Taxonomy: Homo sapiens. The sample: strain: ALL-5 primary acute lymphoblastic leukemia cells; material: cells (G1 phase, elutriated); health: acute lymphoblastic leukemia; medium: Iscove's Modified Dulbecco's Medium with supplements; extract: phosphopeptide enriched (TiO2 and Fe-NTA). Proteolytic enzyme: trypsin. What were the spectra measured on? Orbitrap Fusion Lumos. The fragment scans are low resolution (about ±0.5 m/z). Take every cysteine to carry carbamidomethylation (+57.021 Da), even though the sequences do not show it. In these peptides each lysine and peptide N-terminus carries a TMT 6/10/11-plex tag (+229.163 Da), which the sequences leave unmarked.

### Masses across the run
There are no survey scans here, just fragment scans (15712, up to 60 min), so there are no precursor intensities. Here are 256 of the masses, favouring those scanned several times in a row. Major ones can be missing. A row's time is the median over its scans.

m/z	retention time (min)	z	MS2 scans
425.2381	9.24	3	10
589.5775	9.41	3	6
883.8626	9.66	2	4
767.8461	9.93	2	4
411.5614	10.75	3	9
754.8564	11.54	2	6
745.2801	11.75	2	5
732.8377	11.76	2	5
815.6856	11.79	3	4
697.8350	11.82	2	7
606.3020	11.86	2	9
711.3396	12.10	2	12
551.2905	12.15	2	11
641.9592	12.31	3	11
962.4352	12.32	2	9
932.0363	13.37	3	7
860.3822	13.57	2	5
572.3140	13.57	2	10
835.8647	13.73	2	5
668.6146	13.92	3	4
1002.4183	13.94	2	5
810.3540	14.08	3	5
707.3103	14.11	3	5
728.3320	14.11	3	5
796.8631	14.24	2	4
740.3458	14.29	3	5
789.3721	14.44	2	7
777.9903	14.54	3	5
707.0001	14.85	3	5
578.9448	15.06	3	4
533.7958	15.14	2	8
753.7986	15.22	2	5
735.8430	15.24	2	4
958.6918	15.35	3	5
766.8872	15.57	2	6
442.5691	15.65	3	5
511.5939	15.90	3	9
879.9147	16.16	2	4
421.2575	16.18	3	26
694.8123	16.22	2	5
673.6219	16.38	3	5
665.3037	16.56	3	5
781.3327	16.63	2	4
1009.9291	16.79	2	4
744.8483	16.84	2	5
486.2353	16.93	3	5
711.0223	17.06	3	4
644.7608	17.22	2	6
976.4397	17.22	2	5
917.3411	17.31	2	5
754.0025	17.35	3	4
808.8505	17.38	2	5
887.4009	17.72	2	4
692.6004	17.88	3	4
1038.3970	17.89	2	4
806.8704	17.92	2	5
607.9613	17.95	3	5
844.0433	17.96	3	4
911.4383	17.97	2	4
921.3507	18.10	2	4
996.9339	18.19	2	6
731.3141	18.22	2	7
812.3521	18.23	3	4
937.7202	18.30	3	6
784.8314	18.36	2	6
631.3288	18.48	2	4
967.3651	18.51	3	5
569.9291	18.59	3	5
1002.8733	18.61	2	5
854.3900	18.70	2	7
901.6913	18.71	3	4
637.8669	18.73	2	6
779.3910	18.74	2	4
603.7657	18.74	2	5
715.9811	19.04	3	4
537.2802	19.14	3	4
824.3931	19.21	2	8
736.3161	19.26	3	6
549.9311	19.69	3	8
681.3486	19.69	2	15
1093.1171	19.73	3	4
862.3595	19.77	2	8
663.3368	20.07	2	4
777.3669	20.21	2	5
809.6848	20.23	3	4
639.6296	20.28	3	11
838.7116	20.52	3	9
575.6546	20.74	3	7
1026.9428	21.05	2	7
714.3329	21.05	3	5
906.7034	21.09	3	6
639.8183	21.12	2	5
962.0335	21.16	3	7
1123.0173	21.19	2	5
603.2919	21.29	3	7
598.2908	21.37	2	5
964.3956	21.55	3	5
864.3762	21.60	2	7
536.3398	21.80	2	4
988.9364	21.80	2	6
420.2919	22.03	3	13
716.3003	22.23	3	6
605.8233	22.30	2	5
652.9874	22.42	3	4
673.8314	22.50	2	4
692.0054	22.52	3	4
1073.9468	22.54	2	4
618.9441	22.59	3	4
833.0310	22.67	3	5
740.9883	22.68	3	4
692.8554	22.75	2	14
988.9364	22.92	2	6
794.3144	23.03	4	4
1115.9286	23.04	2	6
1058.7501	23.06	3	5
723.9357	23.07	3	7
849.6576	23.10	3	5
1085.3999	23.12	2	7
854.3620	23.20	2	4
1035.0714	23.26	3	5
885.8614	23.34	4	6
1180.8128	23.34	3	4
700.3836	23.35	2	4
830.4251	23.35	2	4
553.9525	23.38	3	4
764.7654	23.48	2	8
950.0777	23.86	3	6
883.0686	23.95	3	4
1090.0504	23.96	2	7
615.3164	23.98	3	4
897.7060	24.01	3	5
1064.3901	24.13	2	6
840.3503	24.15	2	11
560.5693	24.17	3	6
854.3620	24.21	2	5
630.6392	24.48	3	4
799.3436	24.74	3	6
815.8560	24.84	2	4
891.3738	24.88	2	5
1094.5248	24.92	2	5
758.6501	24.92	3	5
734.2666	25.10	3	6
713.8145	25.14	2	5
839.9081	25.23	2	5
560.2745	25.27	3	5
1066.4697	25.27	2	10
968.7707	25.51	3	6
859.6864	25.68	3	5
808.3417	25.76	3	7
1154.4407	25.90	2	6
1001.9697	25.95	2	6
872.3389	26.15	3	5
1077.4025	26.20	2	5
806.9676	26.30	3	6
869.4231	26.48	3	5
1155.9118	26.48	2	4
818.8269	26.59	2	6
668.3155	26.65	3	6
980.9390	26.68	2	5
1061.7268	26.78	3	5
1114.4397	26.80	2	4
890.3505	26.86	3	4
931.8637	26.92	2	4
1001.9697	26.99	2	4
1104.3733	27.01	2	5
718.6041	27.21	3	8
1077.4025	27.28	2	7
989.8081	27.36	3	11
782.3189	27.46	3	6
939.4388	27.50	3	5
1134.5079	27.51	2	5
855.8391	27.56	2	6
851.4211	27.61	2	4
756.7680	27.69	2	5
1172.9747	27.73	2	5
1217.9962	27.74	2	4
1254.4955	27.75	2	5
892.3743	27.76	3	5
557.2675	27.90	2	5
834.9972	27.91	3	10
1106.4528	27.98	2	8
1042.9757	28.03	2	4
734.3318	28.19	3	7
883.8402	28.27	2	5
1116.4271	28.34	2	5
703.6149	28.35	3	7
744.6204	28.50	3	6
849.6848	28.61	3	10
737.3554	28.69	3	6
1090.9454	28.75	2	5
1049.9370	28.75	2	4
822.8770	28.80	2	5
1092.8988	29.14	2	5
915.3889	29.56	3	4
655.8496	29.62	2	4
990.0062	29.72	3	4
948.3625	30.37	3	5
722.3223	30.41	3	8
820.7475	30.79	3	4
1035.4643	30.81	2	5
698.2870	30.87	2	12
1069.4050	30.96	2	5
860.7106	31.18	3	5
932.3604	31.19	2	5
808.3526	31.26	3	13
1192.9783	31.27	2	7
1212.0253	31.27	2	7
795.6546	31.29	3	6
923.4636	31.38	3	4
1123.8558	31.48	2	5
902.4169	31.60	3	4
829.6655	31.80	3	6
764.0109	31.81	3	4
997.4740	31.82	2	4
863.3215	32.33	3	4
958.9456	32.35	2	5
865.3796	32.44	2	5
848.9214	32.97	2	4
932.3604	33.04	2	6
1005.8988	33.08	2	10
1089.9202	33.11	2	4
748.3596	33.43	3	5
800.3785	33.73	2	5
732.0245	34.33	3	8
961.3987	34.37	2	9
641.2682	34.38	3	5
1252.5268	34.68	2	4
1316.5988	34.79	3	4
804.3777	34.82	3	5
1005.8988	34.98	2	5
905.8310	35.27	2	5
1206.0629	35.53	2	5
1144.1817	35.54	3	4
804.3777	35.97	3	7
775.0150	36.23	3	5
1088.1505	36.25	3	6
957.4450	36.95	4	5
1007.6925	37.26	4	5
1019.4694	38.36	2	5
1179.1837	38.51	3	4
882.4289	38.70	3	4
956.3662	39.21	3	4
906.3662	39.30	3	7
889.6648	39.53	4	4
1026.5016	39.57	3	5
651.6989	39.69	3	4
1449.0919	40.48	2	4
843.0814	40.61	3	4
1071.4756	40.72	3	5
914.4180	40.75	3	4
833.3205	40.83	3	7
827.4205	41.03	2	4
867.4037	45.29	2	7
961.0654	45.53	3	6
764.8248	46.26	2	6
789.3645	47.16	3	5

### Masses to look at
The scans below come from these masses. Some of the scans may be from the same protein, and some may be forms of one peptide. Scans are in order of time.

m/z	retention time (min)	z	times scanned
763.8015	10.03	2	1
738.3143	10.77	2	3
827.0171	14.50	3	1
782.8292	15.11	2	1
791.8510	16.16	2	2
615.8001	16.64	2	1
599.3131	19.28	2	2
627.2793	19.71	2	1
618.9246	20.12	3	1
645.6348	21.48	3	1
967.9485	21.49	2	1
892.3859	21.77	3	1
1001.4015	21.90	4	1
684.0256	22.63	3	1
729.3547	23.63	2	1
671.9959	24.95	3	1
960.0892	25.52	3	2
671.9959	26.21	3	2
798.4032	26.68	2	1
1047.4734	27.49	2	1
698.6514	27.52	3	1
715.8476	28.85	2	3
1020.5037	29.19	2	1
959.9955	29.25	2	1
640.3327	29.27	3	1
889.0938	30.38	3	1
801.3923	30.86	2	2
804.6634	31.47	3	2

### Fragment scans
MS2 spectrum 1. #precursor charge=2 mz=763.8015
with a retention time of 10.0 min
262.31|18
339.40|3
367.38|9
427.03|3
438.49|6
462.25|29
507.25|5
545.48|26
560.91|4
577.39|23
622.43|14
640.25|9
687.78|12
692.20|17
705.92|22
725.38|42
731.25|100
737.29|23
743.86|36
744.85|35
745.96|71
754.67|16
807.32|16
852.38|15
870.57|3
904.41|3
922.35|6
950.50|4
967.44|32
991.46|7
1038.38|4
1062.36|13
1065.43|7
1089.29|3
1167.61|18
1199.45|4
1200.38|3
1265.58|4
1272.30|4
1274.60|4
Ion assignments:
ion	m/z
y2	262.31
a1	339.40
b1	367.38
b6-H3PO4++	427.03
b2	438.49
y4	462.25
b3-H3PO4	507.25
y9++	545.48
y5 or a3	577.39
b4-H3PO4	622.43
y6 or a4	692.20
b5-H3PO4	737.29
p-H2O++	754.67
y7	807.32
b6-H3PO4	852.38
y8-H2O	904.41
b6	950.50
b7-H3PO4	967.44
y9-H3PO4	991.46
b8-H3PO4	1038.38
y10-H3PO4	1062.36
b7	1065.43
y9	1089.29
b9-H3PO4	1167.61
b9	1265.58
Rank 1: HAS[Phospho]DDDDAESR (very strong, 99%)
Protein: INO80 complex subunit D (INO80D, Q53TQ3)

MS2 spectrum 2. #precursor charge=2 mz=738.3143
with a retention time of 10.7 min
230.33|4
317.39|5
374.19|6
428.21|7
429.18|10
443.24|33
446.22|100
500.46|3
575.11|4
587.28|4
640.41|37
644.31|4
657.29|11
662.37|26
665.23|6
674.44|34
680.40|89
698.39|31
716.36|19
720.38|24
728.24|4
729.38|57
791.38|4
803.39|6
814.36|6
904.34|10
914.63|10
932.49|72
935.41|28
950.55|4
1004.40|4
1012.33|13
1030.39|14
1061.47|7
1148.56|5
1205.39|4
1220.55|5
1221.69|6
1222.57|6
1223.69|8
Ion assignments:
ion	m/z
b1	317.39
b2	374.19
y4-H2O	428.21
y4-NH3	429.18
b3-H3PO4	443.24
y4	446.22
b4-H3PO4	500.46
b5-H3PO4	587.28
y6-H2O	644.31
a5	657.29
y6	662.37
b6-H3PO4	716.36
p-H2O++	729.38
y7	791.38
b7-H3PO4	803.39
b6	814.36
b8-H3PO4	932.49
y9	935.41
y10-H3PO4	1004.40
b8-H2O	1012.33
b8	1030.39
y11-H3PO4	1061.47
Rank 1: SGS[Phospho]GSESEPSSR (strong, 95%)
Protein: Segment polarity protein dishevelled homolog DVL-2 (DVL2, O14641)

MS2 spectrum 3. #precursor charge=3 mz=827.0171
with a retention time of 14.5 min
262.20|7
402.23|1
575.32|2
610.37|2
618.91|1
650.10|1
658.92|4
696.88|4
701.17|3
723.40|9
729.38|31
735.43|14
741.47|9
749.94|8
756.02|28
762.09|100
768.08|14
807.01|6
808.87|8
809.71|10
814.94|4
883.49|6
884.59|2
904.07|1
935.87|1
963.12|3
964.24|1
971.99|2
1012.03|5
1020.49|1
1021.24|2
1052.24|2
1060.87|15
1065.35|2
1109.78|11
Ion assignments:
ion	m/z
y2	262.20
y11++	658.92
y7-H3PO4	741.47
y13-H3PO4++	749.94
b6	883.49
b6 M+1	884.59
b17-H3PO4++	1060.87
b17++	1109.78
Rank 1: RGS[Phospho]SADS[Phospho]LPSHRPS[Phospho]PTDSR (very weak, 20%) / RGSS[Phospho]ADS[Phospho]LPSHRPS[Phospho]PTDSR (very weak, 20%) / RGS[Phospho]SADSLPS[Phospho]HRPS[Phospho]PTDSR (very weak, 15%) / RGSS[Phospho]ADSLPS[Phospho]HRPS[Phospho]PTDSR (very weak, 10%)
The peaks do not settle the modification site.
Protein: Rho guanine nucleotide exchange factor TIAM2 (TIAM2, Q8IVF5), if the peptide is right

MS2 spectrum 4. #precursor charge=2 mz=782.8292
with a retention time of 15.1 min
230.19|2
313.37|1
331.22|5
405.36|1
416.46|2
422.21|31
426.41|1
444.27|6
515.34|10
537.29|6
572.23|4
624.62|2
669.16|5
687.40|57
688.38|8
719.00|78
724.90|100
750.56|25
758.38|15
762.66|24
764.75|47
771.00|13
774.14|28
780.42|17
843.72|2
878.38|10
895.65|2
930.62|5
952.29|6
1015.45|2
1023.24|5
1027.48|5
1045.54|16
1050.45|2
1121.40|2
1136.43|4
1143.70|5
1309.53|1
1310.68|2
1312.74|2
Ion assignments:
ion	m/z
b1	331.22
a2	416.46
y3	422.21
b2	444.27
b3	515.34
y4	537.29
b4	572.23
b5	687.40
b5 M+1	688.38
y7-H3PO4	780.42
y7	878.38
b8-H3PO4	930.62
y9-H3PO4	952.29
y10-H3PO4	1023.24
b9-H3PO4	1045.54
y9	1050.45
y10	1121.40
y11-H3PO4	1136.43
Rank 1: TLAGDSS[Phospho]SDCSR (moderate, 65%) / TLAGDSSS[Phospho]DCSR (very weak, 20%) / TLAGDS[Phospho]SSDCSR (very weak, 15%)
The peaks do not settle the modification site.
Protein: Lysine-specific demethylase 2A (KDM2A, Q9Y2K7)

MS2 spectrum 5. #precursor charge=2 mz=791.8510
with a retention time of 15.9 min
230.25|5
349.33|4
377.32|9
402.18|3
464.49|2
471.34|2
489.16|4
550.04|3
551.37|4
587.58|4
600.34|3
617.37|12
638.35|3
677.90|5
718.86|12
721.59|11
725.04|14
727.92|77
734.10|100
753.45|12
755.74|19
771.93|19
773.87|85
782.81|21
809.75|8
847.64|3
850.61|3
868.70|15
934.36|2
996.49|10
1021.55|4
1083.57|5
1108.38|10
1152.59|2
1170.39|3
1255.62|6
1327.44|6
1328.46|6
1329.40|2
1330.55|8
Ion assignments:
ion	m/z
a1	349.33
b1	377.32
y4-H3PO4	402.18
y5-H3PO4	489.16
b3	551.37
y6-H3PO4	617.37
b4	638.35
p-H2O++	782.81
y8-H3PO4	847.64
b6-H2O	850.61
y9-H3PO4	934.36
b7	996.49
y10-H3PO4	1021.55
b8	1083.57
b9-H2O	1152.59
Rank 1: FSSSTEQSSAS[Phospho]R (moderate, 75%) / FSSSTEQSS[Phospho]ASR (very weak, 20%)
The peaks do not settle the modification site.
Protein: Segment polarity protein dishevelled homolog DVL-2 (DVL2, O14641) (or a close relative)

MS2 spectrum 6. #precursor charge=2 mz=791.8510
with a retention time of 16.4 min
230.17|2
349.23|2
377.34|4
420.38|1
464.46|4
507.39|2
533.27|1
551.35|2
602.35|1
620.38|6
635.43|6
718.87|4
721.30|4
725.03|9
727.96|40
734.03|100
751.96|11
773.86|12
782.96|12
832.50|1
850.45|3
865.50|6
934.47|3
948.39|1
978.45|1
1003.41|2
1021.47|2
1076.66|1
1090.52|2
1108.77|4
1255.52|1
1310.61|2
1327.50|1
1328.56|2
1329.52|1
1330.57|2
Ion assignments:
ion	m/z
b1	377.34
y4	420.38
b2	464.46
y5	507.39
b3	551.35
b4-H3PO4	620.38
y6	635.43
b5-H3PO4	721.30
p-H2O++	782.96
b6-H3PO4	850.45
y8	865.50
y9-H3PO4	934.47
y10-H3PO4	1021.47
y11-H3PO4	1108.77
b11-H3PO4	1310.61
Rank 1: FSSS[Phospho]TEQSSASR (strong, 90%) / FSS[Phospho]STEQSSASR (very weak, 5%)
The peaks do not settle the modification site.
Protein: Segment polarity protein dishevelled homolog DVL-2 (DVL2, O14641) (or a close relative)

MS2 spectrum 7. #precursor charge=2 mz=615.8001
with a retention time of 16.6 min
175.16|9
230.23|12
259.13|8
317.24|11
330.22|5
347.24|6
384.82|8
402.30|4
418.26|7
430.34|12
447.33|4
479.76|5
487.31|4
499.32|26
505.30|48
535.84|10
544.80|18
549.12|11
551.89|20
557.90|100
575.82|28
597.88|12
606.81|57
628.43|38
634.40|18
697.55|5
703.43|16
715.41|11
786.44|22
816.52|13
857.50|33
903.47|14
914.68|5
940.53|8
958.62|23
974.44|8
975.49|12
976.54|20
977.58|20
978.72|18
Ion assignments:
ion	m/z
y1	175.16
y2-NH3	259.13
b1	317.24
y3-NH3	330.22
y3	347.24
a2	402.30
y4	418.26
b2	430.34
y5-H2O	487.31
b3-H3PO4	499.32
y5	505.30
p-H2O++	606.81
b4-H3PO4	628.43
y6	634.40
y7-H3PO4	703.43
b5-H3PO4	715.41
b6-H3PO4	786.44
y8-H3PO4	816.52
b7-H3PO4	857.50
y8	914.68
b8-H3PO4	958.62
Rank 1: SLS[Phospho]ESAATR (very strong, 99%)
Protein: Regulator of G-protein signaling 12 (RGS12, O14924)

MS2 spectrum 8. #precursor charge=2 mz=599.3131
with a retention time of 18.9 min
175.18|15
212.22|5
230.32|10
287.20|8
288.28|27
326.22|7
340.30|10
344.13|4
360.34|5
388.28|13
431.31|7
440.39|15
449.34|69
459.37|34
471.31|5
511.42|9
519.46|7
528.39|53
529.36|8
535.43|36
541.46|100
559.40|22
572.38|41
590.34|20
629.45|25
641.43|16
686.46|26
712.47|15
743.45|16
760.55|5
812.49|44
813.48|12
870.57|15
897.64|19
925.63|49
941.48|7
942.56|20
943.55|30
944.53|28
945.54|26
Ion assignments:
ion	m/z
y1	175.18
b1	287.20
y2	288.28
a2	360.34
b2	388.28
a3	431.31
b3	459.37
y5-H3PO4	471.31
y6-H3PO4	528.39
y6-H3PO4 M+1	529.36
b4	572.38
p-H2O++	590.34
b5	629.45
y7-H3PO4	641.43
b6	686.46
y8-H3PO4	712.47
b7	743.45
b8-H3PO4	812.49
b9-H3PO4	925.63
Rank 1: GTALGGGS[Phospho]IR (very strong, 99%)
Protein: WAS/WASL-interacting protein family member 1 (WIPF1, O43516)

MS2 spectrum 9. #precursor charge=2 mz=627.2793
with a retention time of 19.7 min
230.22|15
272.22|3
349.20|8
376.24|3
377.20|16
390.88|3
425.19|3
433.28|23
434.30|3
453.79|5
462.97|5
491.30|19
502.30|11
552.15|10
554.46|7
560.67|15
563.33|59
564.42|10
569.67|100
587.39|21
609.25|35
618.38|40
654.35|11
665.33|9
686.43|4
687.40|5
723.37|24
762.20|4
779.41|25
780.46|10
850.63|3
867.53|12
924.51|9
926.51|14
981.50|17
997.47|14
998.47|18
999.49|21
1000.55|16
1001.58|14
Ion assignments:
ion	m/z
y3-NH3	272.22
a1	349.20
y4	376.24
b1	377.20
y5	433.28
y5 M+1	434.30
b2	491.30
y6-H3PO4	502.30
p-H2O++	618.38
b3	654.35
y7-H3PO4	665.33
b4-H3PO4	723.37
y8-H3PO4	779.41
b6-H3PO4	867.53
b7-H3PO4	924.51
b8-H3PO4	981.50
Rank 1: FNYS[Phospho]GSGGR (very strong, 98%)
Protein: Interleukin enhancer-binding factor 3 (ILF3, Q12906)

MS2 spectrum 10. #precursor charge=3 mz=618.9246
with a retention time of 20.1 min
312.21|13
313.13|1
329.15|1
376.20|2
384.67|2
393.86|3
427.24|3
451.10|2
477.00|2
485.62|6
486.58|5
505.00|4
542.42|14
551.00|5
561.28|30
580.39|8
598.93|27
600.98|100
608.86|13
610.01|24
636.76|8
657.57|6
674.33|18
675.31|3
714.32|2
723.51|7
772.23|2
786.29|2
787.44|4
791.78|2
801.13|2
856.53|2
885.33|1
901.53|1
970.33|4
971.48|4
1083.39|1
Ion assignments:
ion	m/z
y2	312.21
y6-H2O++	384.67
y6++	393.86
y3	427.24
y8-H3PO4++	485.62
y9-H3PO4++ or y4	542.42
b8-H3PO4++	551.00
b3	561.28
y10-H3PO4++	598.93
b4	674.33
b4 M+1	675.31
b11-H3PO4++	723.51
b11++	772.23
y6	786.29
b5	787.44
b12-H3PO4++	791.78
b6-H3PO4	856.53
y8-H3PO4	970.33
y9-H3PO4	1083.39
Rank 1: ESDILS[Phospho]DEDDDHR (very strong, 99%)
Protein: Rho guanine nucleotide exchange factor TIAM2 (TIAM2, Q8IVF5)

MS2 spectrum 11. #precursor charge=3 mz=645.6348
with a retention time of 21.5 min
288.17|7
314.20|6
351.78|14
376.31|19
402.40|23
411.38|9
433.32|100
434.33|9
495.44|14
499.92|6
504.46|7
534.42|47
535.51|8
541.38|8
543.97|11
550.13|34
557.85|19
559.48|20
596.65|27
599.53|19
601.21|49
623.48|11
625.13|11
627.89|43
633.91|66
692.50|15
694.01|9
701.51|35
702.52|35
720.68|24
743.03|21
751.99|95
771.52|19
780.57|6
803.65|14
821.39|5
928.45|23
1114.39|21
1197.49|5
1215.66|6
Ion assignments:
ion	m/z
y1	376.31
y6-H2O++	402.40
y6++	411.38
y2	433.32
y2 M+1	434.33
y7-H2O++	495.44
y7++	504.46
y3	534.42
y3 M+1	535.51
b7++	557.85
b8-H3PO4++	559.48
b8-H2O++	599.53
b9-H2O++	627.89
b10-H2O++	692.50
b10++	701.51
b11-H2O++	743.03
b11++	751.99
b12-H2O++	771.52
b12++	780.57
y6	821.39
b6	928.45
b7	1114.39
b8-H2O	1197.49
b8	1215.66
Rank 1: NS[Phospho]SSNEWTGETGK (very weak, 35%) / NSS[Phospho]SNEWTGETGK (very weak, 30%) / NSSS[Phospho]NEWTGETGK (very weak, 30%)
The peaks do not settle the modification site.
Protein: Rho guanine nucleotide exchange factor TIAM2 (TIAM2, Q8IVF5)

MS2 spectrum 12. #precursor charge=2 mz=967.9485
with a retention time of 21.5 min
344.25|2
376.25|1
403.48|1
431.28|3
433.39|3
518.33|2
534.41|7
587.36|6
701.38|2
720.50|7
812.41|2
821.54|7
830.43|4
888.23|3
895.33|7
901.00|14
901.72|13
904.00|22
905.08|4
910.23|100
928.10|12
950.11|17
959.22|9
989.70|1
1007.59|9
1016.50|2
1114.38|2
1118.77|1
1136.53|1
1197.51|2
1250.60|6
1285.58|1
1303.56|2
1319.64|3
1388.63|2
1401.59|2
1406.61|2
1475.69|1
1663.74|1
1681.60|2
Ion assignments:
ion	m/z
b1	344.25
y1	376.25
b2	431.28
y2	433.39
b3	518.33
y3	534.41
b4-H3PO4	587.36
b5-H3PO4	701.38
y5	720.50
y6	821.54
b6-H3PO4	830.43
b6-H2O	910.23
p-H2O++	959.22
y7	1007.59
b7-H3PO4	1016.50
b8-H2O	1197.51
y9	1250.60
b10-H3PO4	1303.56
y10-H3PO4	1319.64
b10	1401.59
Rank 1: NSSS[Phospho]NEWTGETGK (strong, 95%)
Protein: Rho guanine nucleotide exchange factor TIAM2 (TIAM2, Q8IVF5)

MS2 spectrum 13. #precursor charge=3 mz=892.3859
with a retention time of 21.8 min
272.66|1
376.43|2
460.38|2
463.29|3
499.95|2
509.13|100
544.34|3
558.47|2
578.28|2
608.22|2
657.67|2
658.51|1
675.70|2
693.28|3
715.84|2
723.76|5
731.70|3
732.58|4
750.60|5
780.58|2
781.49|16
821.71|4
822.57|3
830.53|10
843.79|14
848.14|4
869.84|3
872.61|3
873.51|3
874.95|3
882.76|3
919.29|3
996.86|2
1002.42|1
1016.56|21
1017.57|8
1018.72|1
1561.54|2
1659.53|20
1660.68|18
Ion assignments:
ion	m/z
y1	376.43
y6++	460.38
y2	463.29
y7++	509.13
y8++	558.47
y3	578.28
b10++	657.67
y4	693.28
b12-H3PO4++	731.70
b13-H3PO4++	781.49
b13++ or y13-H3PO4++	830.53
b14-H2O++	869.84
y6	919.29
y7	1016.56
y7 M+1	1017.57
b13-H3PO4	1561.54
b13	1659.53
b13 M+1	1660.68
Rank 1: GSSEQAES[Phospho]DNMDVPPEDDSK (very weak, 30%) / GSS[Phospho]EQAESDNMDVPPEDDSK (very weak, 30%) / GS[Phospho]SEQAESDNMDVPPEDDSK (very weak, 25%)
The peaks do not settle the modification site.
Protein: Interleukin enhancer-binding factor 3 (ILF3, Q12906)

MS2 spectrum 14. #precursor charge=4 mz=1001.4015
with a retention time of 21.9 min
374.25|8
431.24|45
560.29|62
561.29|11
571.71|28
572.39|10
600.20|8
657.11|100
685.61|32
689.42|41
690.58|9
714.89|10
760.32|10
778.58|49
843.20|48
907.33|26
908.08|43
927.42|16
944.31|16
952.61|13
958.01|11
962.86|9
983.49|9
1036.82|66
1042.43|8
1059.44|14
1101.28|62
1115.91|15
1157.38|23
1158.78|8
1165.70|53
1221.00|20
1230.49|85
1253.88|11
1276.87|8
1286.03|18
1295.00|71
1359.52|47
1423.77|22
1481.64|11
Ion assignments:
ion	m/z
y4	374.25
y5	431.24
y6	560.29
y6 M+1	561.29
b8++	571.71
b9++	600.20
b10++	657.11
b11++	685.61
y7	689.42
y7 M+1	690.58
y8	760.32
b13++	778.58
b14++	843.20
b15++	907.33
y9	927.42
y10-H3PO4	944.31
b17++	1036.82
y10	1042.43
y11-H3PO4	1059.44
b18++	1101.28
y11	1157.38
b19++	1165.70
b20-H2O++	1221.00
b20++	1230.49
b21-NH3++ or b21-H2O++	1286.03
b21++	1295.00
b22++	1359.52
b23++	1423.77
Rank 1: TPQRGDEEGLGGEEEEEEEEEEEDDS[Phospho]AEEGGAAR (very strong, 99%)
Protein: Lysine-specific demethylase 2A (KDM2A, Q9Y2K7)

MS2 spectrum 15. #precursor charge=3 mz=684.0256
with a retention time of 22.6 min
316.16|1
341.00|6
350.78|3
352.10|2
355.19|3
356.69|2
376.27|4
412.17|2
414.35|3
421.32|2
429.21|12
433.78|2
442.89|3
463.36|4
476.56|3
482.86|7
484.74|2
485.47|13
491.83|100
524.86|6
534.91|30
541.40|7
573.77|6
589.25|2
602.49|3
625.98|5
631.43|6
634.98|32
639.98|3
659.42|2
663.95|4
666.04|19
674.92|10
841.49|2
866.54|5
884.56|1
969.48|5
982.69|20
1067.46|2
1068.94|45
Ion assignments:
ion	m/z
y5-H3PO4++	350.78
y1	376.27
b2	414.35
y7-H3PO4++	442.89
y2	463.36
y7-H2O++	482.86
b7++	485.47
y7++	491.83
b8++	534.91
y8++	541.40
y4	631.43
y11-H3PO4++	663.95
b6	841.49
y14-H2O++	866.54
y7-H3PO4	884.56
b7	969.48
y7	982.69
Rank 1: ALPDSQQVPSS[Phospho]PASK (strong, 95%)
Protein: Regulator of G-protein signaling 12 (RGS12, O14924)

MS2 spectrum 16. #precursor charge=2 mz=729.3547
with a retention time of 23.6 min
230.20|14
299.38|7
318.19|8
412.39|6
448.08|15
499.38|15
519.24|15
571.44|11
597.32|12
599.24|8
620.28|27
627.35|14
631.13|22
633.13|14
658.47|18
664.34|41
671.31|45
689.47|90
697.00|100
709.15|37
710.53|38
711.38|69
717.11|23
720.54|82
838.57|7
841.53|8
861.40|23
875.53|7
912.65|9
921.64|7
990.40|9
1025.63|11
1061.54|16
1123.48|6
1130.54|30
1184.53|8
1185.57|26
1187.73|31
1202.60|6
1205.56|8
Ion assignments:
ion	m/z
y2-NH3	318.19
y3	448.08
b3-H3PO4	499.38
y4	519.24
b3	597.32
y5	620.28
b4-H3PO4	627.35
p-H2O++	720.54
b6-H3PO4	841.53
y7	861.40
y8	990.40
b8-H3PO4	1025.63
y9	1061.54
b8	1123.48
b9-H3PO4	1185.57
Rank 1: S[Phospho]AEQITALCR (very strong, 99%)
Protein: Rho guanine nucleotide exchange factor TIAM2 (TIAM2, Q8IVF5)

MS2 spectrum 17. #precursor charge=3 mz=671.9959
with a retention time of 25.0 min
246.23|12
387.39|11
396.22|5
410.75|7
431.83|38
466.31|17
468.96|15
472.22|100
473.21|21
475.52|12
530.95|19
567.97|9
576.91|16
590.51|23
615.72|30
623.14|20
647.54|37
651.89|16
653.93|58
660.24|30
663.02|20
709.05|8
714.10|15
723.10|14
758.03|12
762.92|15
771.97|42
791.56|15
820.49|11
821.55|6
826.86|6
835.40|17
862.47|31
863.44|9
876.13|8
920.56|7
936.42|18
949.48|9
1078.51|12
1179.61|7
Ion assignments:
ion	m/z
y2	246.23
b5++	396.22
b6++	431.83
y8++	468.96
y4	472.22
y4 M+1	473.21
b8-H2O++	530.95
y10-H2O++	567.97
y10++	576.91
b9++	590.51
b12-H3PO4++	723.10
b12++	771.97
b5	791.56
b13++	820.49
y7	835.40
b6	862.47
b6 M+1	863.44
b14-H2O++	876.13
b15++	920.56
y8	936.42
b7	949.48
b8	1078.51
b9	1179.61
Rank 1: YSPTLASETS[Phospho]PVPEAR (very strong, 99%)
Protein: Rho guanine nucleotide exchange factor TIAM2 (TIAM2, Q8IVF5)

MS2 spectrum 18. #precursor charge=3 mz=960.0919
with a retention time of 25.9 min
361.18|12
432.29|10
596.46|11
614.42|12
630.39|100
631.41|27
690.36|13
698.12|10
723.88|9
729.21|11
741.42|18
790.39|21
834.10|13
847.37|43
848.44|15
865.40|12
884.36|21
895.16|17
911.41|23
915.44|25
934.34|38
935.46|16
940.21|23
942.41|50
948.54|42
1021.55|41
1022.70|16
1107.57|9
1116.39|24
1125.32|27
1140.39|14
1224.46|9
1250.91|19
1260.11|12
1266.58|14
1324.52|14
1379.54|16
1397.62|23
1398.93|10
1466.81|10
Ion assignments:
ion	m/z
y3	361.18
y4	432.29
b4-H2O	596.46
b4	614.42
y6	630.39
y6 M+1	631.41
y14++	698.12
y15++	741.42
y7	790.39
y8	847.37
y8 M+1	848.44
b15++	865.40
y9	934.34
y9 M+1	935.46
y10	1021.55
y10 M+1	1022.70
b20++	1125.32
b8	1140.39
b22++	1224.46
b10-H2O	1266.58
b24++	1324.52
b11-H2O	1379.54
b11	1397.62
b12-H2O	1466.81
Rank 1: GTLLDS[Phospho]DEGSLSSGTQSSGCPTAEGR (strong, 90%)
Protein: Rho guanine nucleotide exchange factor TIAM2 (TIAM2, Q8IVF5)

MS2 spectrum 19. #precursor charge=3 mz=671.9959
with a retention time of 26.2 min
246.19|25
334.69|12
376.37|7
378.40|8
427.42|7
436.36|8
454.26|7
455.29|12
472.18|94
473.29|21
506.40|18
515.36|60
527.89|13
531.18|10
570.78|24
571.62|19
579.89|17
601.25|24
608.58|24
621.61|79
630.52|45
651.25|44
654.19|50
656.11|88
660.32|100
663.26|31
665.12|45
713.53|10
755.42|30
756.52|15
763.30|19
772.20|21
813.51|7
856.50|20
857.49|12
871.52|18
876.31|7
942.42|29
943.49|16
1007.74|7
Same precursor as scan 17. A modification may sit on another residue here, which would move the fragments between the two sites. The peaks in common include scan 17's b12++, y2 and y4.
Ion assignments:
ion	m/z
y2	246.19
y6++	334.69
y7++	378.40
b5++	436.36
y4-H2O	454.26
y4-NH3	455.29
y4	472.18
y4 M+1	473.29
y10-H2O++	527.89
b8-H3PO4++	531.18
b8-H2O++	570.78
b8++	579.89
b9-H2O++	621.61
b9++	630.52
b4-H3PO4	660.32
b10-H2O++	665.12
b11-H2O++	713.53
y7	755.42
y7 M+1	756.52
b12++	772.20
y8	856.50
y8 M+1	857.49
b5 or b15-H3PO4++	871.52
b6	942.42
b6 M+1	943.49
Rank 1: YS[Phospho]PTLASETSPVPEAR (strong, 90%) / YSPT[Phospho]LASETSPVPEAR (very weak, 5%)
The peaks do not settle the modification site.
Protein: Rho guanine nucleotide exchange factor TIAM2 (TIAM2, Q8IVF5)

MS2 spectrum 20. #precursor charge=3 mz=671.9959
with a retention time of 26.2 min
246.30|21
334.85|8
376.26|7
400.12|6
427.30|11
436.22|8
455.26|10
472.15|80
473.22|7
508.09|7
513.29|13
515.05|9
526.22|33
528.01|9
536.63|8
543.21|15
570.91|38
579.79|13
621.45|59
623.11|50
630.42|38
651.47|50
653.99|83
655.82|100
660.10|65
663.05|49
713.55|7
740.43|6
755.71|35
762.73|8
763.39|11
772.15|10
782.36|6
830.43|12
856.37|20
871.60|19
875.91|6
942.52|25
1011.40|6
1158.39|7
The same precursor as scan 17. A modification may sit on another residue here, which would move the fragments between the two sites. The peaks in common include scan 17's b12++, y2 and y4.
Ion assignments:
ion	m/z
y2	246.30
y6++	334.85
y4-NH3	455.26
y4	472.15
y4 M+1	473.22
y10-H2O++	528.01
y10++	536.63
b8-H2O++	570.91
b8++	579.79
b9-H2O++	621.45
b9++	630.42
b11-H2O++	713.55
b4-H2O	740.43
y7	755.71
b12++	772.15
y8	856.37
b5 or b15-H3PO4++	871.60
b14-H2O++	875.91
b6	942.52
b7-H2O	1011.40
b8	1158.39
Rank 1: YS[Phospho]PTLASETSPVPEAR (moderate, 80%) / Y[Phospho]SPTLASETSPVPEAR (very weak, 15%)
The peaks do not settle the modification site.
Protein: Rho guanine nucleotide exchange factor TIAM2 (TIAM2, Q8IVF5)

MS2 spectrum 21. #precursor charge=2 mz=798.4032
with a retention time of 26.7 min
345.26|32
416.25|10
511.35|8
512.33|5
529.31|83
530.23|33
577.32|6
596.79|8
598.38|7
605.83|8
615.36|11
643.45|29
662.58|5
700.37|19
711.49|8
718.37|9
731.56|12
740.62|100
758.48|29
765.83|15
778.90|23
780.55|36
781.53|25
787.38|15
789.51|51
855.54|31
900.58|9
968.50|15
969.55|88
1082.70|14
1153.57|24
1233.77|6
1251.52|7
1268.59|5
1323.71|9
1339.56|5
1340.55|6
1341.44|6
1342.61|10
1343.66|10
Ion assignments:
ion	m/z
y3 or b1	345.26
b2	416.25
y5-H2O	511.35
y5	529.31
y12-H3PO4++	577.32
y6-H3PO4	598.38
a4	615.36
b4	643.45
b5	700.37
y7-H3PO4	711.49
b6	787.38
p-H2O++	789.51
y9-H3PO4	855.54
b7	900.58
y10-H3PO4	968.50
b8-H3PO4	969.55
y11-H3PO4	1082.70
b10-H3PO4 or y12-H3PO4	1153.57
b10	1251.52
b12-H3PO4	1323.71
Rank 1: DANLGSLS[Phospho]PSGIR (very strong, 98%)
Protein: Rho guanine nucleotide exchange factor TIAM2 (TIAM2, Q8IVF5)

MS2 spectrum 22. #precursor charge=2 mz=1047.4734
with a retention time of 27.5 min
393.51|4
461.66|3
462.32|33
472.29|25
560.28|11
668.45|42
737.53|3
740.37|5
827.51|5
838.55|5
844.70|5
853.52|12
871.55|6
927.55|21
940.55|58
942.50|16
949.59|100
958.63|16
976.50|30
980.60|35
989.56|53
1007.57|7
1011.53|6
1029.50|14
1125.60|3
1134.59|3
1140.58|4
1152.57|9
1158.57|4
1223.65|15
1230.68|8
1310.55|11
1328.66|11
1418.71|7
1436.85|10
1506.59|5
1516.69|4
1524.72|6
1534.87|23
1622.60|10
Against scan 17, the neutral mass is about 79.97 Da heavier. Recurring here: that scan's y4. Moved by the same mass: scan 17's b5 to 871.55, b6 to 942.50, b7 to 1029.50, b8 to 1158.57.
Ion assignments:
ion	m/z
b2-H3PO4	462.32
y4	472.29
b2	560.28
y6	668.45
y7-H3PO4	737.53
b4-H2O	740.37
y8-H3PO4	838.55
b6-H3PO4	844.70
b5-H2O	853.52
b5	871.55
b6	942.50
b7-H2O	1011.53
b7	1029.50
y11-H3PO4	1125.60
y10-H2O	1134.59
b8-H2O	1140.58
y10	1152.57
b8	1158.57
y11	1223.65
b10-H3PO4	1328.66
y14-H3PO4	1436.85
y14-H2O	1516.69
b12-H3PO4	1524.72
y14	1534.87
b12	1622.60
Rank 1: YS[Phospho]PTLASETS[Phospho]PVPEAR (strong, 90%)
Protein: Rho guanine nucleotide exchange factor TIAM2 (TIAM2, Q8IVF5)

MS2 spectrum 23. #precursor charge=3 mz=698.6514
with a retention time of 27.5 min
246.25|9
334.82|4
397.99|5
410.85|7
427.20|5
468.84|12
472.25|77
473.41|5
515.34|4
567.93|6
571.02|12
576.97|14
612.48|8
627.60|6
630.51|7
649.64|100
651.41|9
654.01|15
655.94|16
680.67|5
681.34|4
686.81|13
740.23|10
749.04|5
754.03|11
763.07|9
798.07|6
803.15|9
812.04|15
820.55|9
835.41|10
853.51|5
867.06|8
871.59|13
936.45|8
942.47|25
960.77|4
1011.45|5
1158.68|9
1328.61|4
Same neutral mass as scan 22, in a different charge state and at about the same time. A modification may sit on another residue here, which would move the fragments between the two sites. Shared peaks include scan 22's b5, b6, b8 and y4.
Ion assignments:
ion	m/z
y2	246.25
y6++	334.82
y8++	468.84
y4	472.25
y4 M+1	473.41
b7++	515.34
y10-H2O++	567.93
b8-H2O++	571.02
y10++	576.97
y11++	612.48
b9++	630.51
y6-NH3	651.41
b12-H3PO4++	763.07
b12-H2O++ or y15-NH3++	803.15
y7	835.41
b5-H2O	853.51
b5	871.59
y8	936.45
b6	942.47
b7-H2O	1011.45
b8	1158.68
b10-H3PO4	1328.61
Rank 1: Y[Phospho]SPTLASETS[Phospho]PVPEAR (strong, 90%) / YS[Phospho]PTLASETS[Phospho]PVPEAR (very weak, 5%)
The peaks do not settle the modification site.
Protein: Rho guanine nucleotide exchange factor TIAM2 (TIAM2, Q8IVF5)

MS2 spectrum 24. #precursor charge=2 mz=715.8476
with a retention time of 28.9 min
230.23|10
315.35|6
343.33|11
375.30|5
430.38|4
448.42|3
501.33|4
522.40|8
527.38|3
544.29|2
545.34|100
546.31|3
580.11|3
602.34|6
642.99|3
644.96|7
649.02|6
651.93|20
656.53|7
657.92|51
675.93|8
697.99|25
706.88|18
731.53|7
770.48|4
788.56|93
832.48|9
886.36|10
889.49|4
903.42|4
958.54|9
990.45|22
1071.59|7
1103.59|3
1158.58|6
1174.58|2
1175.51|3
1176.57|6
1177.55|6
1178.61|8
Ion assignments:
ion	m/z
a1	315.35
b1	343.33
y3	375.30
b2	430.38
y5-H3PO4	501.33
b3-H2O	527.38
b3	545.34
b3 M+1	546.31
y6-H3PO4	602.34
p-H2O++	706.88
b4	731.53
y7-H3PO4	788.56
b5	832.48
y7	886.36
b6	889.49
y8-H3PO4	903.42
b7-H3PO4	958.54
y9-H3PO4	990.45
b8-H3PO4	1071.59
b9-H3PO4	1158.58
Rank 1: ISDWTGS[Phospho]LSR (strong, 90%) / ISDWTGSLS[Phospho]R (very weak, 5%)
The peaks do not settle the modification site.
Protein: Rho guanine nucleotide exchange factor TIAM2 (TIAM2, Q8IVF5)

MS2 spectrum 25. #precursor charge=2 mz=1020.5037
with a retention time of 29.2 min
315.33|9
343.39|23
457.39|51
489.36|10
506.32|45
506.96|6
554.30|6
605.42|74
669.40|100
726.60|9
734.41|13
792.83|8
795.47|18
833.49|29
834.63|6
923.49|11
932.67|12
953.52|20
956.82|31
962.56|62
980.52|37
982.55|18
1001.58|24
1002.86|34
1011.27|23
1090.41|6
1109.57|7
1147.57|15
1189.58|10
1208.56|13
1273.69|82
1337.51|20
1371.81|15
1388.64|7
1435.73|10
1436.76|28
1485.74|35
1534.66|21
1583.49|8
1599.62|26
Ion assignments:
ion	m/z
a1	315.33
b1	343.39
b2	457.39
y4-NH3	489.36
y4	506.32
b3	554.30
y5	605.42
b4	669.40
b5	726.60
y6	734.41
y14++	792.83
b6-H3PO4	795.47
y7	833.49
y7 M+1	834.63
b7-H3PO4	923.49
y8	932.67
y9-H2O	1001.58
b8-H2O	1090.41
b9-H3PO4	1109.57
y10	1147.57
b9-H2O	1189.58
b10-H3PO4	1208.56
y12-H3PO4	1273.69
y12	1371.81
y13-H3PO4	1388.64
b11	1435.73
b12-H3PO4	1436.76
y14-H3PO4	1485.74
b12	1534.66
Rank 1: INPDGS[Phospho]QSVVEVPYAR (strong, 95%)
Protein: Protein canopy homolog 2 (CNPY2, Q9Y2B0)

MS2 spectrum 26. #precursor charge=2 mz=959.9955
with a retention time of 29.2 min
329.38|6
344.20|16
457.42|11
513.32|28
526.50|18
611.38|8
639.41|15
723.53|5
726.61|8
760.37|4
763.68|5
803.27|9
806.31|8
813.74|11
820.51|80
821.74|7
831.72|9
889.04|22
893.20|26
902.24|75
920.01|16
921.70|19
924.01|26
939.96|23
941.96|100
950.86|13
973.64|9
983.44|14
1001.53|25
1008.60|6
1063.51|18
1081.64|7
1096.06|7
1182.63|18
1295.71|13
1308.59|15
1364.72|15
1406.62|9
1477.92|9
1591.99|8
Ion assignments:
ion	m/z
y3	329.38
b1	344.20
b2	457.42
y5	513.32
b3-H3PO4	526.50
b4-H3PO4	639.41
y7	723.53
b5-H3PO4	726.61
b5-H2O	806.31
y8	820.51
y9	921.70
p-H2O++	950.86
b8-H3PO4	1001.53
y10	1008.60
b8-H2O	1081.64
y12	1182.63
y13	1295.71
y14-H3PO4	1364.72
b11	1406.62
y15-H3PO4	1477.92
Rank 1: NLS[Phospho]LSSSTPPLPSPGR (very strong, 99%)
Protein: WAS/WASL-interacting protein family member 1 (WIPF1, O43516)

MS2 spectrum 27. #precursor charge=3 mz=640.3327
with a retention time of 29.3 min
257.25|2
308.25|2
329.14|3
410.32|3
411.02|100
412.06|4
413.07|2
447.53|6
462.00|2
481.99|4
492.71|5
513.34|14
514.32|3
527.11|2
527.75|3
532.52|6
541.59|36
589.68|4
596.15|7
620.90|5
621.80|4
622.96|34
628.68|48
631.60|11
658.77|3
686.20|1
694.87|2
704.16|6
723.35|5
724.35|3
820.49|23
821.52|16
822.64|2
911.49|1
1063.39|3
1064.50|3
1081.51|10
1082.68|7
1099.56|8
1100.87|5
Ion assignments:
ion	m/z
y3	329.14
y8++	411.02
y5	513.34
y5 M+1	514.32
b8-H2O++	541.59
y12-H2O++	622.96
y12++	631.60
y8	820.49
b6	911.49
b8-H2O	1081.51
b8-H2O M+1	1082.68
b8	1099.56
Rank 1: NLSLS[Phospho]SSTPPLPSPGR (very weak, 35%) / NLSLSS[Phospho]STPPLPSPGR (very weak, 30%) / NLS[Phospho]LSSSTPPLPSPGR (very weak, 15%) / NLSLSSS[Phospho]TPPLPSPGR (very weak, 5%)
The peaks do not settle the modification site.
Protein: WAS/WASL-interacting protein family member 1 (WIPF1, O43516)

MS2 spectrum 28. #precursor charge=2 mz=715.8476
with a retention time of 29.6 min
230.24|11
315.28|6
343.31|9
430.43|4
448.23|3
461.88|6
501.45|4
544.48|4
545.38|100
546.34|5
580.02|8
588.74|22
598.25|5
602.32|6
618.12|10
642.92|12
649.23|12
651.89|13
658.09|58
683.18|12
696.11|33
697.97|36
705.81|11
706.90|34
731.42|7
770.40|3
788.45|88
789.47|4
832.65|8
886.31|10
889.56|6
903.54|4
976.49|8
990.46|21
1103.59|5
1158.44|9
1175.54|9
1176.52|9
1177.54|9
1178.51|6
Same precursor as scan 24. A modification may sit on another residue here, which would move the fragments between the two sites. Recurring here: scan 24's b1, b2, b3, b4, b5, b6 and y7.
Ion assignments:
ion	m/z
a1	315.28
b1	343.31
b2	430.43
b3	545.38
b3 M+1	546.34
y6-H3PO4	602.32
p-H2O++	706.90
b4	731.42
y7-H3PO4	788.45
y7-H3PO4 M+1	789.47
b5	832.65
y7	886.31
b6	889.56
y8-H3PO4	903.54
b7	976.49
y9-H3PO4	990.46
Rank 1: ISDWTGSLS[Phospho]R (strong, 90%) / ISDWTGS[Phospho]LSR (very weak, 10%)
The peaks do not settle the modification site.
Protein: Rho guanine nucleotide exchange factor TIAM2 (TIAM2, Q8IVF5)

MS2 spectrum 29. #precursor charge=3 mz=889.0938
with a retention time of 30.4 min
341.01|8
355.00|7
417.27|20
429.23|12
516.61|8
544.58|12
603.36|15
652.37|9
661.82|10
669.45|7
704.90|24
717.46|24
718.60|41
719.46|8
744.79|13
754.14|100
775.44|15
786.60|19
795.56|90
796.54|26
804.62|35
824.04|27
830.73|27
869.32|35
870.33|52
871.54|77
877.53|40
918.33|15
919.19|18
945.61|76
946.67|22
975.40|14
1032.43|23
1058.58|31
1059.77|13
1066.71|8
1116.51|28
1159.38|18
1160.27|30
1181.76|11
Ion assignments:
ion	m/z
y3	417.27
y5	603.36
b10-H3PO4++	669.45
b11-H3PO4++	704.90
y6	717.46
b10++	718.60
b11-H2O++	744.79
b11++	754.14
b12-H2O++	795.56
b12++	804.62
b14-H3PO4++	869.32
b14++	918.33
y8	945.61
y8 M+1	946.67
b15++	975.40
b16++	1032.43
y9	1058.58
y9 M+1	1059.77
b17-H2O++	1066.71
b19++	1181.76
Rank 1: HQSLDSQS[Phospho]ENATIDLNSVLER (weak, 40%) / HQS[Phospho]LDSQSENATIDLNSVLER (very weak, 30%) / HQSLDS[Phospho]QSENATIDLNSVLER (very weak, 25%)
The peaks do not settle the modification site.
Protein: Rho guanine nucleotide exchange factor TIAM2 (TIAM2, Q8IVF5)

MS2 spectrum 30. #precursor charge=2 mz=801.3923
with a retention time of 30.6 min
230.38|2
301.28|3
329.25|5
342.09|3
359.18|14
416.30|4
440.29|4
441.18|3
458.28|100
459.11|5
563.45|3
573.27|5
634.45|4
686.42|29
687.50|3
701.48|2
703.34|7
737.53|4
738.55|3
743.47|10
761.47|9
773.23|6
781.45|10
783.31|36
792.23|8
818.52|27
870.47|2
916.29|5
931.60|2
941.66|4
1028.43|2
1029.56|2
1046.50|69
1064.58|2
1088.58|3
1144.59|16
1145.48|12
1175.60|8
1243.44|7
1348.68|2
Ion assignments:
ion	m/z
a1	301.28
b1	329.25
y3-NH3	342.09
y3	359.18
b2	416.30
y4-H2O	440.29
y4	458.28
y4 M+1	459.11
b3	563.45
y5	573.27
b4	634.45
y6	686.42
y6 M+1	687.50
b5-H3PO4	703.34
b5-H2O	783.31
b6-H3PO4	818.52
y8-H3PO4	870.47
b6	916.29
b7-H3PO4	931.60
y9-H3PO4	941.66
b8-H3PO4	1046.50
y10-H3PO4	1088.58
b8	1144.59
b8 M+1	1145.48
y11-H3PO4	1175.60
Rank 1: VSFAS[Phospho]DIDVPSR (very strong, 99%)
Protein: Rho guanine nucleotide exchange factor TIAM2 (TIAM2, Q8IVF5)

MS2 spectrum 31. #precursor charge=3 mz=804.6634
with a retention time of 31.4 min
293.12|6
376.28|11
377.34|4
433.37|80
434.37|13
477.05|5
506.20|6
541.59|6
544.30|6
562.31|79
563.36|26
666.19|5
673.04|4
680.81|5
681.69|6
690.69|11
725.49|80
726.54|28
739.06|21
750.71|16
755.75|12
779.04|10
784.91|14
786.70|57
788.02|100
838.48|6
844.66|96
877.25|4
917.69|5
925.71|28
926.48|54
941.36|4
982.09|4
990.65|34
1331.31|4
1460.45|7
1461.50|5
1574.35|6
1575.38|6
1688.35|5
Ion assignments:
ion	m/z
y1	376.28
y2	433.37
y2 M+1	434.37
y7++	477.05
b2	506.20
y8++	541.59
y3	562.31
y3 M+1	563.36
b8++	666.19
b3	673.04
b9-H3PO4++	681.69
y4	725.49
y4 M+1	726.54
b11-H3PO4++	739.06
b10-H2O++ or b10-NH3++	750.71
b11-H2O++	779.04
b11++	788.02
y5	838.48
b12++	844.66
b13++	925.71
b14-H3PO4++	941.36
b14++	990.65
b8	1331.31
b9	1460.45
b9 M+1	1461.50
b11	1574.35
b11 M+1	1575.38
Rank 1: FES[Phospho]CS[Phospho]SDEEGGLYEGK (weak, 40%) / FES[Phospho]CSS[Phospho]DEEGGLYEGK (very weak, 35%) / FESCS[Phospho]S[Phospho]DEEGGLYEGK (very weak, 20%)
The peaks do not settle the modification site.
Protein: Regulator of G-protein signaling 12 (RGS12, O14924)

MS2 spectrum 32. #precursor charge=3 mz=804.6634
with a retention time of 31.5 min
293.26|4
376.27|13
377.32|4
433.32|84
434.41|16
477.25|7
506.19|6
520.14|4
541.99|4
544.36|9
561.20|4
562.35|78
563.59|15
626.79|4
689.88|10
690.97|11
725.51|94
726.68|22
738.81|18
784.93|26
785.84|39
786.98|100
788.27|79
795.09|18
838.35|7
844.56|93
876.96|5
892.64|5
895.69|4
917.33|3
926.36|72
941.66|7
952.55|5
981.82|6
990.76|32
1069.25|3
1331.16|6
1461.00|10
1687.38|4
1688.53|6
Ion assignments:
ion	m/z
y1	376.27
y2	433.32
y2 M+1	434.41
b2	506.19
y3-H2O or b6++	544.36
y3	562.35
y4	725.51
y4 M+1	726.68
b11-H3PO4++	738.81
b12-H3PO4++	795.09
y5	838.35
b12++	844.56
b13-H3PO4++	876.96
y6	895.69
b14-H3PO4++	941.66
y7	952.55
b14++	990.76
b6-H2O	1069.25
b8	1331.16
b12	1687.38
Rank 1: FES[Phospho]CS[Phospho]SDEEGGLYEGK (weak, 40%) / FES[Phospho]CSS[Phospho]DEEGGLYEGK (weak, 40%) / FESCS[Phospho]S[Phospho]DEEGGLYEGK (very weak, 15%)
The peaks do not settle the modification site.
Protein: Regulator of G-protein signaling 12 (RGS12, O14924)

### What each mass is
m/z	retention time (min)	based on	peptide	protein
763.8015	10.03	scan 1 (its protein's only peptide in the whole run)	HAS[Phospho]DDDDAESR	INO80D (rests on one peptide)
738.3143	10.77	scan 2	SGS[Phospho]GSESEPSSR	DVL2
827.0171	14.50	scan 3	RGS[Phospho]SADS[Phospho]LPSHRPS[Phospho]PTDSR (only a guess)	TIAM2, if the peptide is right
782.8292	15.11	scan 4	TLAGDSS[Phospho]SDCSR (site uncertain)	KDM2A
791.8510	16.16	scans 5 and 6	FSSS[Phospho]TEQSSASR (site uncertain)	DVL2 (or a close relative)
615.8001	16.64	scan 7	SLS[Phospho]ESAATR	RGS12
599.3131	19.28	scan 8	GTALGGGS[Phospho]IR	WIPF1
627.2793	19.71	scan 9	FNYS[Phospho]GSGGR	ILF3
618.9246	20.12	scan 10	ESDILS[Phospho]DEDDDHR	TIAM2
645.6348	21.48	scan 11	NS[Phospho]SSNEWTGETGK (site uncertain)	TIAM2
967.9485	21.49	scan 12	NSSS[Phospho]NEWTGETGK	TIAM2
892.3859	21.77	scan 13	GSSEQAES[Phospho]DNMDVPPEDDSK (site uncertain)	ILF3
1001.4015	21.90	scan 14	TPQRGDEEGLGGEEEEEEEEEEEDDS[Phospho]AEEGGAAR	KDM2A
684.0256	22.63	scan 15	ALPDSQQVPSS[Phospho]PASK	RGS12
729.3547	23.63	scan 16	S[Phospho]AEQITALCR	TIAM2
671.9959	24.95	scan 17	YSPTLASETS[Phospho]PVPEAR	TIAM2
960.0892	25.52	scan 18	GTLLDS[Phospho]DEGSLSSGTQSSGCPTAEGR	TIAM2
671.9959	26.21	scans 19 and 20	YS[Phospho]PTLASETSPVPEAR (site uncertain)	TIAM2
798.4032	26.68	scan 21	DANLGSLS[Phospho]PSGIR	TIAM2
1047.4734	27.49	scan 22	YS[Phospho]PTLASETS[Phospho]PVPEAR	TIAM2
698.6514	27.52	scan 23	Y[Phospho]SPTLASETS[Phospho]PVPEAR (site uncertain)	TIAM2
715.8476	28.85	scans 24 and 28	ISDWTGS[Phospho]LSR (site uncertain)	TIAM2
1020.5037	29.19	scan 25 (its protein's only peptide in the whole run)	INPDGS[Phospho]QSVVEVPYAR	CNPY2 (rests on one peptide)
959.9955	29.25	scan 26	NLS[Phospho]LSSSTPPLPSPGR	WIPF1
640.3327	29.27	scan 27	NLSLS[Phospho]SSTPPLPSPGR (site uncertain)	WIPF1
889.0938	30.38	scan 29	HQSLDSQS[Phospho]ENATIDLNSVLER (site uncertain)	TIAM2
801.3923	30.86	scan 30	VSFAS[Phospho]DIDVPSR	TIAM2
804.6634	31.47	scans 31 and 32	FES[Phospho]CS[Phospho]SDEEGGLYEGK (site uncertain)	RGS12

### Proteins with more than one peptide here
- Scans 2, 5 and 6: 2 peptides of Segment polarity protein dishevelled homolog DVL-2 (DVL2, O14641). These scans cover residues 220-231 and 616-627 of its 736 residues. 1 of the peptides could also come from a close relative.
- Scans 4 and 14: 2 peptides of Lysine-specific demethylase 2A (KDM2A, Q9Y2K7). These scans cover residues 420-431 and 844-877 of its 1162 residues.
- Scans 7, 15, 31 and 32: 3 peptides of Regulator of G-protein signaling 12 (RGS12, O14924). These scans cover residues 102-117, 170-178 and 840-854 of its 1447 residues.
- Scans 8, 26 and 27: 2 peptides of WAS/WASL-interacting protein family member 1 (WIPF1, O43516). These scans cover residues 227-236 and 338-353 of its 503 residues.
- Scans 9 and 13: 2 peptides of Interleukin enhancer-binding factor 3 (ILF3, Q12906). These scans cover residues 55-74 and 807-815 of its 894 residues.
- Scans 10, 11, 12, 16, 17, 18, 19, 20, 21, 22, 23, 24, 28, 29 and 30: 9 peptides of Rho guanine nucleotide exchange factor TIAM2 (TIAM2, Q8IVF5). These scans cover residues 200-215, 305-317, 333-344, 383-392, 1057-1066, 1500-1538, 1564-1576 and 1656-1676 of its 1701 residues. Scan 3 may belong here too.